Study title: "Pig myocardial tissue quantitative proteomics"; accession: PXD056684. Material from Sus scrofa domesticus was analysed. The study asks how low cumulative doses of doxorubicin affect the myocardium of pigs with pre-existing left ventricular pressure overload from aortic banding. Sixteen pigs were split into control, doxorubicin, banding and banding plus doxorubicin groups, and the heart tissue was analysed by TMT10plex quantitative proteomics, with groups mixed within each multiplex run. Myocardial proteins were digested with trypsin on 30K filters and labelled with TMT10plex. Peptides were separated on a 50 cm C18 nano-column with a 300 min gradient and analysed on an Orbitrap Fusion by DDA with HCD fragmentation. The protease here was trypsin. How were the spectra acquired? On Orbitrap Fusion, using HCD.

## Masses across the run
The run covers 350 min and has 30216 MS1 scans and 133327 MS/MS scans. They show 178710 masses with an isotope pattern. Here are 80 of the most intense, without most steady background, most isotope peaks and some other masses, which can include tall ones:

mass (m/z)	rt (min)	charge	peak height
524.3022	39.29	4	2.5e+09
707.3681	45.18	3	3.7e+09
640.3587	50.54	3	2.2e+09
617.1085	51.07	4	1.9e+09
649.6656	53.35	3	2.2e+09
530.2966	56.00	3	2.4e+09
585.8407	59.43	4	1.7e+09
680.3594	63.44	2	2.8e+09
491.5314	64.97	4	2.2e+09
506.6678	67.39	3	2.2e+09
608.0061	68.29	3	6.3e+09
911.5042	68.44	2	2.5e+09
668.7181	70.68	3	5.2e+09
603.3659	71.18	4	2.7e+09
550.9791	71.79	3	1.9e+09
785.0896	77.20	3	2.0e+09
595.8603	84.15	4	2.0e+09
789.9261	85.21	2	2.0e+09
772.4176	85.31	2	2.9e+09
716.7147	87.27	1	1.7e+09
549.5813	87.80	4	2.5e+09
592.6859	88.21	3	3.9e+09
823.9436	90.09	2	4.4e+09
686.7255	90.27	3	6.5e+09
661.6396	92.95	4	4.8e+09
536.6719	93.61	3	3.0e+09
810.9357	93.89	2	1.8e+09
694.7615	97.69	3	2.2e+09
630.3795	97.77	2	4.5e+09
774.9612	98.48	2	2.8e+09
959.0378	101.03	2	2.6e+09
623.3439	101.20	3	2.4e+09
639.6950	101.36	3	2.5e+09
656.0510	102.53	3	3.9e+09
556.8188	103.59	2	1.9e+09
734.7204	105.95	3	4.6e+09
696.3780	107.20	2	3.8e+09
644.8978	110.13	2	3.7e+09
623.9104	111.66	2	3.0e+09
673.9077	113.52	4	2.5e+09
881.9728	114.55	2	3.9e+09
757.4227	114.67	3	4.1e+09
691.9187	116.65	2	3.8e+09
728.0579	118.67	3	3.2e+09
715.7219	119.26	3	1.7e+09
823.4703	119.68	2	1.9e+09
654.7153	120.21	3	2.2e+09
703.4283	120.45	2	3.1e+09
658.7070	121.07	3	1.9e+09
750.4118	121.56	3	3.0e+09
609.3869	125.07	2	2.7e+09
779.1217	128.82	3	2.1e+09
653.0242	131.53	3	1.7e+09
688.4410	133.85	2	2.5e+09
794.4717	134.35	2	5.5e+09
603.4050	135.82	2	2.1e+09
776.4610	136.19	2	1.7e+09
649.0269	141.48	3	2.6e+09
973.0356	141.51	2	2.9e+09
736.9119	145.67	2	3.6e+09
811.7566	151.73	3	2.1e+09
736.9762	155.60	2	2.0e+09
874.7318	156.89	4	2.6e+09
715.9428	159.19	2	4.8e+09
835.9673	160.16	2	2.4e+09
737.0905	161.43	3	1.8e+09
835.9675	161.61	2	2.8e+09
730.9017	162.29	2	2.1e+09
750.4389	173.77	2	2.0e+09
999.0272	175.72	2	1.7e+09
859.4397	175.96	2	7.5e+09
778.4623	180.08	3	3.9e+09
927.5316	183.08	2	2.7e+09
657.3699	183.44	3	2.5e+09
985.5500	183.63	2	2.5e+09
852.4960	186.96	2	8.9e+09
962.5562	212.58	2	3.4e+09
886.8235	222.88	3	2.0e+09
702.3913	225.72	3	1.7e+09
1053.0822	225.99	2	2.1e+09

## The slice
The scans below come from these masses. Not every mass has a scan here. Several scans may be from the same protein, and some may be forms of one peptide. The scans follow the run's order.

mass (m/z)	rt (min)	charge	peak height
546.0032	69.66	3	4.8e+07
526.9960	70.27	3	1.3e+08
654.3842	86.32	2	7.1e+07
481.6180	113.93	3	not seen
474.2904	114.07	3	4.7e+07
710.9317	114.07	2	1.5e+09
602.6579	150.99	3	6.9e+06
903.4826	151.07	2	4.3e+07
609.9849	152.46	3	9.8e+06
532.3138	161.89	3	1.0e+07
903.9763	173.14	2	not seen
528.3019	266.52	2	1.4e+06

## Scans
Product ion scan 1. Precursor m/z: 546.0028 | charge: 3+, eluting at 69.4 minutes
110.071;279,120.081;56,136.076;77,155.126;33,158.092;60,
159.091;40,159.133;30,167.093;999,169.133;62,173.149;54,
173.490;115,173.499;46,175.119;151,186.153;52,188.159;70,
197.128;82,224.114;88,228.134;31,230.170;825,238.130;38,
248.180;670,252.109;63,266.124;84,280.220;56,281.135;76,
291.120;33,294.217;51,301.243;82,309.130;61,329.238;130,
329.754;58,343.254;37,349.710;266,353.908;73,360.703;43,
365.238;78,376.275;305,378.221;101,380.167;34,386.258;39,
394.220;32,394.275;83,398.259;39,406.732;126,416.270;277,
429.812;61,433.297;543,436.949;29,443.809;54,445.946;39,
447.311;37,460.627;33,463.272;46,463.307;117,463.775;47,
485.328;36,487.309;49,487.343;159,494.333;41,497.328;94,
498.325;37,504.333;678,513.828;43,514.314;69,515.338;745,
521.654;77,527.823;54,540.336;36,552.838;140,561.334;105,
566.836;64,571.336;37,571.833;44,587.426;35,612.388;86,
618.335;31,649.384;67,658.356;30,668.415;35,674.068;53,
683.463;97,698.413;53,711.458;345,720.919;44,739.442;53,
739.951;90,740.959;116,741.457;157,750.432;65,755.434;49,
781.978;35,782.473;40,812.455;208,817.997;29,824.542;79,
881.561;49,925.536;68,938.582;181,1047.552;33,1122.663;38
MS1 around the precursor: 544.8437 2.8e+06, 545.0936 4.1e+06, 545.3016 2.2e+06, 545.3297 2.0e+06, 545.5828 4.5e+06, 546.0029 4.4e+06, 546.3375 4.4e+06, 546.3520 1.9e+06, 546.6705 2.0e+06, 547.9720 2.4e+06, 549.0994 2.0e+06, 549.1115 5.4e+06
Top hit: [+229.1629]-VSVPVIGGH[+57.0215]AGK[+229.1629]
Probability correct: 0.90
Also possible: none
Protein: Malate dehydrogenase, mitochondrial (MDH2, P00346)
Annotation: 230.170 [tag ion], 515.338 [b3], 504.333 [y3], 433.297 [y2], 711.458 [b5], 376.275 [y1], 110.071 [H immonium], 416.270 [b2], 349.710 [y4++], 812.455 [y6], 938.582 [b8], 487.343 [a3], 329.238 [b1], 406.732 [y6++], 561.334 [y9++], 378.221 [y5++], 683.463 [a5], 497.328 [b3-H2O], 224.114 [int(GH[+57.0215]-CO)], 612.388 [b4], 266.124 [int(H[+57.0215]A)], 301.243 [a1], 197.128 [int(VP)], 824.542 [b6], 925.536 [y7], 566.836 [b9++], 252.109 [int(GH[+57.0215])], 169.133 [int(VP-CO)], 309.130 [int(GGH[+57.0215])], 698.413 [y4], 881.561 [b7], 755.434 [y5], 487.309 [y3-NH3], 463.775 [y7++ isotope], 463.272 [y7++], 398.259 [b2-H2O], 238.130 [int(H[+57.0215]A-CO)], 380.167 [int(GGH[+57.0215]A)], 618.335 [int(PVIGGH[+57.0215])], 228.134 [int(IGG)]

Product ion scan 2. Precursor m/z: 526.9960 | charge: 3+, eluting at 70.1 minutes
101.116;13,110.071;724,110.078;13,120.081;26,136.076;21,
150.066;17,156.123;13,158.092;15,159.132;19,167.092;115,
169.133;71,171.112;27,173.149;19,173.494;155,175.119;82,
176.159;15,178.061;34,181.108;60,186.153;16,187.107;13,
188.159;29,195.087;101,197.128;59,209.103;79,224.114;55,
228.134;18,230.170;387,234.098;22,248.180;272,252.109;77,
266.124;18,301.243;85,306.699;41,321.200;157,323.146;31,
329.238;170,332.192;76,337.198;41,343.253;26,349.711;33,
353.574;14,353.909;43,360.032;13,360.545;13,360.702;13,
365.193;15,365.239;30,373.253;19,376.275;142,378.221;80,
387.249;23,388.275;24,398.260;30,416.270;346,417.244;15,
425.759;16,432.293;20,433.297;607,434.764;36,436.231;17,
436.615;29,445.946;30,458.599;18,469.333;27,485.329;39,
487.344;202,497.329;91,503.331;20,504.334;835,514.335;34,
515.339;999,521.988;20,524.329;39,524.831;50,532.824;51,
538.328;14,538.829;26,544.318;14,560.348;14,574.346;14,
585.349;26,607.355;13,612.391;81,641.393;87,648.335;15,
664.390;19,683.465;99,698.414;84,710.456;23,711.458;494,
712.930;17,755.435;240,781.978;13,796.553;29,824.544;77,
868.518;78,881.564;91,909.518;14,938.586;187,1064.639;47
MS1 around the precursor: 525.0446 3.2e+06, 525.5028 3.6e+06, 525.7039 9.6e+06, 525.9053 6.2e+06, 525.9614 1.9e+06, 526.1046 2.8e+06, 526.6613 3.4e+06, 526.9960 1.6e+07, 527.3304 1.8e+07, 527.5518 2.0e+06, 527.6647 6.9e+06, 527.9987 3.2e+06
Compared with scan 1, the neutral mass is about 57.02 Da lighter. The peaks in common include that scan's b4, b5, b6, b7, b8, y1, y2 and y3. Shifted by that mass, divided by the ion's charge: scan 1's b9++ to 538.328, y4 to 641.393, y4++ to 321.200, y5 to 698.414, y5++ to 349.711.
Top hit: [+229.1629]-VSVPVIGGHAGK[+229.1629]
Probability correct: 0.99
Also possible: none
Protein: Malate dehydrogenase, mitochondrial (MDH2, P00346)
Annotation: 515.339 [b3], 504.334 [y3], 110.071 [H immonium], 433.297 [y2], 711.458 [b5], 230.170 [tag ion], 416.270 [b2], 755.435 [y6], 487.344 [a3], 938.586 [b8], 329.238 [b1], 321.200 [y4++], 376.275 [y1], 167.092 [int(GH-CO)], 195.087 [int(GH)], 683.465 [a5], 497.329 [b3-H2O], 881.564 [b7], 641.393 [y4], 301.243 [a1], 698.414 [y5], 612.391 [b4], 378.221 [y6++], 209.103 [int(HA)], 868.518 [y7], 824.544 [b6], 252.109 [int(GGH)], 169.133 [int(VP-CO)], 181.108 [int(HA-CO)], 197.128 [int(VP)], 532.824 [y9++], 1064.639 [y9], 434.764 [y7++], 349.711 [y5++], 323.146 [int(GGHA)], 398.260 [b2-H2O], 796.553 [a6], 171.112 [int(IG)], 388.275 [a2], 228.134 [int(IGG)], 266.124 [int(GHA)], 365.193 [int(IGGH)], 538.328 [b9++], 187.107 [int(SV)]

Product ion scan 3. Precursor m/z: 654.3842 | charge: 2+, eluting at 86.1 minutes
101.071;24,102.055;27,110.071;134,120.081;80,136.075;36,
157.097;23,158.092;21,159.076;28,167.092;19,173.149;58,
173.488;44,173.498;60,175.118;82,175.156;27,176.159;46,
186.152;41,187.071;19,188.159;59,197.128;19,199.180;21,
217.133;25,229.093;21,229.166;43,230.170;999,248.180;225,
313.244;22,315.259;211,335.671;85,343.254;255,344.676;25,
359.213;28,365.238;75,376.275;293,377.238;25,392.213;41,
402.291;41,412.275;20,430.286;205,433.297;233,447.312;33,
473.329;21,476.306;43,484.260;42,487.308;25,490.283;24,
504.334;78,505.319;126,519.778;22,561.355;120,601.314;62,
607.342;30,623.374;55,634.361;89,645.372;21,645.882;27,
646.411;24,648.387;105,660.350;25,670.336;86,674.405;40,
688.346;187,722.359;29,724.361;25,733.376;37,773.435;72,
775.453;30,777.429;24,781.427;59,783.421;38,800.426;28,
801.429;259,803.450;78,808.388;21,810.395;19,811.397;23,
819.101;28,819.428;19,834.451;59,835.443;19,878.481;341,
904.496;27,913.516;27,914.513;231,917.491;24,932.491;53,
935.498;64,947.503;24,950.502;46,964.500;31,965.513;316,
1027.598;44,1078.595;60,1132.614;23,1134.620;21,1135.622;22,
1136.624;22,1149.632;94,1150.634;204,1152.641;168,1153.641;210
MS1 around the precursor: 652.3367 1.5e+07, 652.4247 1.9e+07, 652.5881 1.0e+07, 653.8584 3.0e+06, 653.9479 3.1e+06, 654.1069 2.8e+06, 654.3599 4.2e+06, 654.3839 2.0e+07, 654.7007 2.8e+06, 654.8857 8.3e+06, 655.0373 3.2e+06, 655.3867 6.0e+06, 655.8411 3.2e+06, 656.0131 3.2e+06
Top hit: [+229.1629]-ISPFEEK[+229.1629]
Probability correct: 0.99
Also possible: none
Protein: Malate dehydrogenase, mitochondrial (MDH2, P00346)
Annotation: 230.170 [tag ion], 878.481 [y5], 965.513 [y6], 376.275 [y1], 343.254 [b1], 315.259 [a1], 430.286 [b2], 505.319 [y2], 634.361 [y3], 120.081 [F immonium], 803.450 [b5], 781.427 [y4], 932.491 [b6], 402.291 [a2], 674.405 [b4], 775.453 [a5], 904.496 [a6], 102.055 [E immonium], 487.308 [y2-H2O], 947.503 [y6-H2O], 646.411 [a4], 645.372 [precursor-H2O++], 412.275 [b2-H2O]

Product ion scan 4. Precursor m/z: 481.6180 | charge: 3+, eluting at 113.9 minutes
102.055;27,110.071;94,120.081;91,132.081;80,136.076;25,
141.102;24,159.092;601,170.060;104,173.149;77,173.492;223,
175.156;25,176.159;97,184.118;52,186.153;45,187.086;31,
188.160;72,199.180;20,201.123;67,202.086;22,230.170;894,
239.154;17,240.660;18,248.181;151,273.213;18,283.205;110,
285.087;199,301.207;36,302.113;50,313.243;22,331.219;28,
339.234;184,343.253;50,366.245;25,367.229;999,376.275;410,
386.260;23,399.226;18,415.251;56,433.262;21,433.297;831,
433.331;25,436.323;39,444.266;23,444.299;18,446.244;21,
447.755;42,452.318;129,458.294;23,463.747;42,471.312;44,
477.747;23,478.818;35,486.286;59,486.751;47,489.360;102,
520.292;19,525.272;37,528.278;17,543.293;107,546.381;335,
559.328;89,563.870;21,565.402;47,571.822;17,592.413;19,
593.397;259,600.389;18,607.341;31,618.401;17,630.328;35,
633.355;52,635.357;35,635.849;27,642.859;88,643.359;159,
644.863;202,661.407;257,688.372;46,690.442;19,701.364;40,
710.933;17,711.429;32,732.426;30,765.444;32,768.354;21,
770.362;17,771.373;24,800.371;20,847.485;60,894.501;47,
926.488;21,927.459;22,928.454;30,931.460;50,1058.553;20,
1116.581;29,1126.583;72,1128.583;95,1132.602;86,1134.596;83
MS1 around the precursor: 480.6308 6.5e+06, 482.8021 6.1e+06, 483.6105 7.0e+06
Top hit: [+229.1629]-ANAFVAELK[+229.1629] plus a sodium ion in place of a proton (+21.982 Da), site not determined
Probability correct: 0.40
Also possible: none
Protein: Malate dehydrogenase, mitochondrial (MDH2, P00346), if the peptide is right
Annotation: 230.170 [tag ion], 376.275 [y1], 489.360 [y2], 120.081 [F immonium], 486.286 [b3], 415.251 [b2], 633.355 [b4], 301.207 [b1], 732.426 [b5], 458.294 [a3], 273.213 [a1], 571.822 [y8++]

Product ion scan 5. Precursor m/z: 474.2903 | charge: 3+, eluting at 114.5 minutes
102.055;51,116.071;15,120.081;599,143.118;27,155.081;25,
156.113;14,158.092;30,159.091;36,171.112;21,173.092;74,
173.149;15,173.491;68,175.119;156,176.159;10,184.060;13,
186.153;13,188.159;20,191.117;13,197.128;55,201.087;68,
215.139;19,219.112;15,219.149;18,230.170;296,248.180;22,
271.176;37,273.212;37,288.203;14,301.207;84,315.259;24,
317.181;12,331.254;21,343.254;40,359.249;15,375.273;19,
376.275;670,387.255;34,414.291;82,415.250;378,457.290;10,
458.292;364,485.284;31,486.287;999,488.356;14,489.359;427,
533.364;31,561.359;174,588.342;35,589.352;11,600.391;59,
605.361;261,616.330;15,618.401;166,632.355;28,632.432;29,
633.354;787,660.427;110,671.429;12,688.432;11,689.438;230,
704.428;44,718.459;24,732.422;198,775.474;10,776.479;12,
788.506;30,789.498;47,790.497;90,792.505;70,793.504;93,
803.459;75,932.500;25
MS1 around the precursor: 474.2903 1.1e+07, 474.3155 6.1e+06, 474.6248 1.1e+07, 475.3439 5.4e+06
Top hit: [+229.1629]-ANAFVAELK[+229.1629]
Probability correct: 0.99
Also possible: none
Protein: Malate dehydrogenase, mitochondrial (MDH2, P00346)
Annotation: 486.287 [b3], 633.354 [b4], 376.275 [y1], 120.081 [F immonium], 489.359 [y2], 415.250 [b2], 458.292 [a3], 230.170 [tag ion], 605.361 [a4], 689.438 [y4], 732.422 [b5], 618.401 [y3], 301.207 [b1], 803.459 [b6], 173.092 [int(AE-CO)], 201.087 [int(AE)], 600.391 [y3-H2O], 102.055 [E immonium], 704.428 [a5], 273.212 [a1], 387.255 [a2], 788.506 [y5], 143.118 [int(VA-CO)], 932.500 [b7], 171.112 [int(VA)], 616.330 [b4-NH3], 359.249 [y1-NH3], 219.112 [int(AF)], 191.117 [int(AF-CO)], 671.429 [y4-H2O]

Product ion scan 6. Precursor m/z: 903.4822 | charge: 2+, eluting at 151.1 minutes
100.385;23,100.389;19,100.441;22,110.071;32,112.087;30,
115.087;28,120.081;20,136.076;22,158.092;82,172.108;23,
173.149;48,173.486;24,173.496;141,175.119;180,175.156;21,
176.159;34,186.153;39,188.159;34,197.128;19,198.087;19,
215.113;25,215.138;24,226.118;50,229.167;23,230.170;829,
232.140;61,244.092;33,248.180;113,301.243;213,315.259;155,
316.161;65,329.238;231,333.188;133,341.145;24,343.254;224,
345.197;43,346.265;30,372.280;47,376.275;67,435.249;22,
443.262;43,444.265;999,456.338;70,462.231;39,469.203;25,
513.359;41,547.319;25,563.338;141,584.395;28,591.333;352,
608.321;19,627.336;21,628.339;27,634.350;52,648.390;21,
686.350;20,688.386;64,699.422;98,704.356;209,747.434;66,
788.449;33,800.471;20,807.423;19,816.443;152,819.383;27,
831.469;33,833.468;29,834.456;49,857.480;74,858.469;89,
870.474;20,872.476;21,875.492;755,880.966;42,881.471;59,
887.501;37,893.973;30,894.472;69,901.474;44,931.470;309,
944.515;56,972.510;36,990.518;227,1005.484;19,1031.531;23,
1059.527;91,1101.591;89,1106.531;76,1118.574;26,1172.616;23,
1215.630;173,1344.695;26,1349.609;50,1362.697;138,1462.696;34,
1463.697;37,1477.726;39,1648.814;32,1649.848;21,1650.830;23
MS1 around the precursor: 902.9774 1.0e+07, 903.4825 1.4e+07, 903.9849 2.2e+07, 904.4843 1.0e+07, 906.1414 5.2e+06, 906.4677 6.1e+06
Top hit: [+229.1629]-VDFPQDQLSTLTGR
Probability correct: 0.99
Also possible: none
Protein: Malate dehydrogenase, mitochondrial (MDH2, P00346)
Annotation: 444.265 [b2], 230.170 [tag ion], 875.492 [y8], 591.333 [b3], 931.470 [b6], 329.238 [b1], 990.518 [y9], 301.243 [a1], 175.119 [y1], 1215.630 [y11], 816.443 [b5], 563.338 [a3], 1362.697 [y12], 333.188 [y3], 1059.527 [b7], 858.469 [y8-NH3], 158.092 [y1-NH3], 857.480 [y8-H2O], 894.472 [precursor-H2O++], 747.434 [y7], 316.161 [y3-NH3], 688.386 [b4], 232.140 [y2], 634.350 [y6], 226.118 [int(PQ)], 1477.726 [y13], 972.510 [y9-H2O], 244.092 [int(QD)], 788.449 [a5], 112.087 [R-NH3 immonium], 1118.574 [y10], 1344.695 [y12-H2O], 469.203 [int(PQDQ)], 215.113 [y2-NH3], 547.319 [y5], 341.145 [int(PQD)], 215.138 [int(TL)], 1172.616 [b8], 1031.531 [a7], 120.081 [F immonium], 197.128 [int(TL-H2O)], 608.321 [y11++]
Probably mixed in: [+229.1629]-ILGADTSVDLEETGR (2+, m/z 902.98): 456.338 [b2], 462.231 [y4], 513.359 [b3], 584.395 [b4], 699.422 [b5], 704.356 [y6], 800.471 [b6], 819.383 [y7], 887.501 [b7], 1005.484 [y9], 1101.591 [b9], 1106.531 [y10], 1349.609 [y13], 1462.696 [y14]

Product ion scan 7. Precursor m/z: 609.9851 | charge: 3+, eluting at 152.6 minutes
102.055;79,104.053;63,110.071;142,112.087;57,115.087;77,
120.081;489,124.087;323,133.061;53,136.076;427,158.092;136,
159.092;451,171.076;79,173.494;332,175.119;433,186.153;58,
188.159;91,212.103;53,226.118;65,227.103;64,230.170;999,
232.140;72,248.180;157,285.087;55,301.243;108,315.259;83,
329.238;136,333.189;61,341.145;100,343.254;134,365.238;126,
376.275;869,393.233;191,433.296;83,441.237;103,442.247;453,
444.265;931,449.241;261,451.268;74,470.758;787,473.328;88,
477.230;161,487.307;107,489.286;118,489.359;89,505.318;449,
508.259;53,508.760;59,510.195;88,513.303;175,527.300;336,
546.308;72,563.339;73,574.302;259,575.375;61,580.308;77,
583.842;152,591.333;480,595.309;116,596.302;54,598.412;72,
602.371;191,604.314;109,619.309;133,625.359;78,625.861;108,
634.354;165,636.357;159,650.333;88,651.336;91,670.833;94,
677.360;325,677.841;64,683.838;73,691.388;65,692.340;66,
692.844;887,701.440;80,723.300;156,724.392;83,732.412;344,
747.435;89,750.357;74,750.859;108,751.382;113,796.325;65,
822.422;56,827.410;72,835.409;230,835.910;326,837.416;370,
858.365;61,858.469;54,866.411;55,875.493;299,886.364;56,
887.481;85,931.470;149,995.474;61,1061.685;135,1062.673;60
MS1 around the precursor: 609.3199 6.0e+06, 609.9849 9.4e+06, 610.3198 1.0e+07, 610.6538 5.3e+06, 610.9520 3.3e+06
Compared with scan 6, this peptide measures about 21.98 Da heavier. Shared peaks include scan 6's b2, b3, y1, y2, y3, y6, y7 and y8. Shifted by that mass, divided by the ion's charge: scan 6's y11++ to 619.309.
Top hit: [+229.1629]-VDFPQDQLSTLTGR and a sodium ion in place of a proton (+21.982 Da), position not fixed by the fragments
Probability correct: 0.90
Also possible: none
Protein: Malate dehydrogenase, mitochondrial (MDH2, P00346)
Annotation: 230.170 [tag ion], 444.265 [b2], 692.844 [y12++], 120.081 [F immonium], 591.333 [b3], 175.119 [y1], 875.493 [y8], 634.354 [y6], 158.092 [y1-NH3], 329.238 [b1], 619.309 [y11++], 604.314 [precursor-NH3+++], 301.243 [a1], 750.859 [y13++ isotope], 747.435 [y7], 510.195 [int(FPQD[+21.9819])], 750.357 [y13++], 683.838 [y12-H2O++], 563.339 [a3], 232.140 [y2], 333.189 [y3], 995.474 [y9-NH3], 112.087 [R-NH3 immonium], 858.469 [y8-NH3]

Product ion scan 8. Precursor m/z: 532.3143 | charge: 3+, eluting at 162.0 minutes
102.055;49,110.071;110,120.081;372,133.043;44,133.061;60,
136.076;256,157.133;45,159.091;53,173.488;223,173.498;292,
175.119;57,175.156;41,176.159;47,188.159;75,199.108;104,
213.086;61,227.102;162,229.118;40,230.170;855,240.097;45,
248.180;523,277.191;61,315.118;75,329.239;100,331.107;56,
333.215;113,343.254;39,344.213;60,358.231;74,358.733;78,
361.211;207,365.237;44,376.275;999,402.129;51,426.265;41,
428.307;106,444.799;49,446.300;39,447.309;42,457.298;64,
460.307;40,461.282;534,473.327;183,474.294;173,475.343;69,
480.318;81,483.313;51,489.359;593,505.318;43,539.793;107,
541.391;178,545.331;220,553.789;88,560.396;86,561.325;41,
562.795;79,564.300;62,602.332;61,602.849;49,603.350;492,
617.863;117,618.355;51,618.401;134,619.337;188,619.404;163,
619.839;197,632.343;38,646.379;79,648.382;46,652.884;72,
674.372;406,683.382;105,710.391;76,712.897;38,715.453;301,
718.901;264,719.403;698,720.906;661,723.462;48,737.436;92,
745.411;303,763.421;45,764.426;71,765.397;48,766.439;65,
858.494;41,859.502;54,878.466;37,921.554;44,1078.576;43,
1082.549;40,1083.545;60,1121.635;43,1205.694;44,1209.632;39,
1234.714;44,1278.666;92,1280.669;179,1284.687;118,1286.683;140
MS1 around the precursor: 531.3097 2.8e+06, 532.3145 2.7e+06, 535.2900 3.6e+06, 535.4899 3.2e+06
Top hit: [+229.1629]-MIAEAIPELK[+229.1629] with a sodium ion in place of a proton (+21.982 Da) (unlocalised)
Probability correct: 0.90
Also possible: none
Protein: Malate dehydrogenase, mitochondrial (MDH2, P00346)
Annotation: 376.275 [y1], 230.170 [tag ion], 489.359 [y2], 461.282 [y6++], 674.372 [b4], 745.411 [b5], 545.331 [b3], 361.211 [b1], 474.294 [b2], 617.863 [y9++], 333.215 [a1], 737.436 [y4], 646.379 [a4], 102.055 [E immonium], 921.554 [y6], 1234.714 [y9], 1121.635 [y8], 858.494 [b6], 561.325 [y8++], 446.300 [a2]

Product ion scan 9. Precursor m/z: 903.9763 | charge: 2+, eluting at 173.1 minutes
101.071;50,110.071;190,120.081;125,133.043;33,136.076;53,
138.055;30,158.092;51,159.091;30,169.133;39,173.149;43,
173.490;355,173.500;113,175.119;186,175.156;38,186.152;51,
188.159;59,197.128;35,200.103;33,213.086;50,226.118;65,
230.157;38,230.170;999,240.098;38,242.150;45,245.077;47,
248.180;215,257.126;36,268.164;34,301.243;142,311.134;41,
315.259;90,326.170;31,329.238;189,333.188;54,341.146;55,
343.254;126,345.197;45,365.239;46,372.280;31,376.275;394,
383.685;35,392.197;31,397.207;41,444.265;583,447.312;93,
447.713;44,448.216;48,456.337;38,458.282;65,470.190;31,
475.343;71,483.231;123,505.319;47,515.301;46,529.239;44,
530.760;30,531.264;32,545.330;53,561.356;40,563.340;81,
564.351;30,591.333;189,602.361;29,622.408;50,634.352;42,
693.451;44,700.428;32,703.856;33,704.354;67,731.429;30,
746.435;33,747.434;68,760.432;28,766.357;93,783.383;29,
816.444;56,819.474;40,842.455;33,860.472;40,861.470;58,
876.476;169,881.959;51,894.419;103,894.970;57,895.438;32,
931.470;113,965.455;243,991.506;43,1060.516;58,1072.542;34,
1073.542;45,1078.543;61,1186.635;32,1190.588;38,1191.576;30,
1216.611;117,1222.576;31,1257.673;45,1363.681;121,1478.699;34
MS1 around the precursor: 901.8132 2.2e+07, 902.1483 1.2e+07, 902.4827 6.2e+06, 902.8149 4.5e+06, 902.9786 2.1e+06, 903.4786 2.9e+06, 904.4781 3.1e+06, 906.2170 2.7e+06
Relative to scan 6, the neutral mass is about 0.99 Da heavier. The peaks in common include scan 6's b2, b3, b5, b6, y1, y3, y6 and y7. Shifted by that mass: that scan's b7 to 1060.516, y8 to 876.476, y9 to 991.506, y11 to 1216.611, y12 to 1363.681.
Top hit: [+229.1629]-VDFPQDQ[+0.9840]LSTLTGR
Probability correct: 0.99
Also possible: none
Protein: Malate dehydrogenase, mitochondrial (MDH2, P00346)
Annotation: 230.170 [tag ion], 444.265 [b2], 591.333 [b3], 329.238 [b1], 175.119 [y1], 876.476 [y8], 301.243 [a1], 120.081 [F immonium], 1363.681 [y12], 1216.611 [y11], 931.470 [b6], 563.340 [a3], 747.434 [y7], 1060.516 [b7], 894.970 [precursor-H2O++], 816.444 [b5], 341.146 [int(PQD)], 333.188 [y3], 158.092 [y1-NH3], 101.071 [Q immonium], 991.506 [y9], 634.352 [y6], 1478.699 [y13], 470.190 [int(PQDQ[+0.9840])]

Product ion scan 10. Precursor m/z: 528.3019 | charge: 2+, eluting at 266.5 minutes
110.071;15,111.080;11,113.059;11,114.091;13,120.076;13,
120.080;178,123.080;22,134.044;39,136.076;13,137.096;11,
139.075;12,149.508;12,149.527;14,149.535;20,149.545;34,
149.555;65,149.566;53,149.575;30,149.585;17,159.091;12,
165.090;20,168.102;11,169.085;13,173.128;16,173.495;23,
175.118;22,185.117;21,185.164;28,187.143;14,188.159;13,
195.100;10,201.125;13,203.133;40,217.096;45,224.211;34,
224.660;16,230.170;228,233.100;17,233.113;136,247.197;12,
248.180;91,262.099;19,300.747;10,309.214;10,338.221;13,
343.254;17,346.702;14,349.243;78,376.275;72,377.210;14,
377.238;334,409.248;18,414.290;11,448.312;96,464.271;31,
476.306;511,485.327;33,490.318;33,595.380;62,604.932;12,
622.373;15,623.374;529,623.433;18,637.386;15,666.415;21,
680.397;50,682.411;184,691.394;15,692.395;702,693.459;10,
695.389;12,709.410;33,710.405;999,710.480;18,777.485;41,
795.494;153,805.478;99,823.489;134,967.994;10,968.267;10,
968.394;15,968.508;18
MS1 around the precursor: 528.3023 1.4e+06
Top hit: [+229.1629]-FVFSLVD
Probability correct: 0.95
Also possible: none
Protein: Malate dehydrogenase, mitochondrial (MDH2, P00346)
Annotation: 710.405 [b4], 692.395 [b4-H2O], 623.374 [b3], 476.306 [b2], 377.238 [b1], 230.170 [tag ion], 682.411 [a4], 120.080 [F immonium], 795.494 [a5], 233.113 [y2], 823.489 [b5], 805.478 [b5-H2O], 448.312 [a2], 349.243 [a1], 595.380 [a3], 134.044 [y1]

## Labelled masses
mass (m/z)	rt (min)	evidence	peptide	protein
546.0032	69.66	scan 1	[+229.1629]-VSVPVIGGH[+57.0215]AGK[+229.1629]	MDH2
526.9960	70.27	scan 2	[+229.1629]-VSVPVIGGHAGK[+229.1629]	MDH2
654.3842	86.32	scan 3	[+229.1629]-ISPFEEK[+229.1629]	MDH2
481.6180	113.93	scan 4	[+229.1629]-ANAFVAELK[+229.1629] plus a sodium ion in place of a proton (+21.982 Da), site not determined (only a guess)	MDH2, if the peptide is right
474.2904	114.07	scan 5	[+229.1629]-ANAFVAELK[+229.1629]	MDH2
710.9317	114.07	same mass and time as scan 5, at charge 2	[+229.1629]-ANAFVAELK[+229.1629]	MDH2
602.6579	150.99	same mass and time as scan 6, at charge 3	[+229.1629]-VDFPQDQLSTLTGR	MDH2
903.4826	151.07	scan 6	[+229.1629]-VDFPQDQLSTLTGR	MDH2
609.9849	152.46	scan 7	[+229.1629]-VDFPQDQLSTLTGR with a sodium ion in place of a proton (+21.982 Da) (unlocalised)	MDH2
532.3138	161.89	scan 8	[+229.1629]-MIAEAIPELK[+229.1629] and a sodium ion in place of a proton (+21.982 Da), position not fixed by the fragments	MDH2
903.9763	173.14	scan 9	[+229.1629]-VDFPQDQ[+0.9840]LSTLTGR	MDH2
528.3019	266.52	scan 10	[+229.1629]-FVFSLVD	MDH2

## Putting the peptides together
- Scans 1, 2, 3, 5, 6, 7, 8, 9 and 10: 6 peptides of Malate dehydrogenase, mitochondrial (MDH2, P00346). These scans cover residues 177-185, 192-203, 216-229, 258-264 and 308-324 of its 338 residues. Scan 4 may belong here too.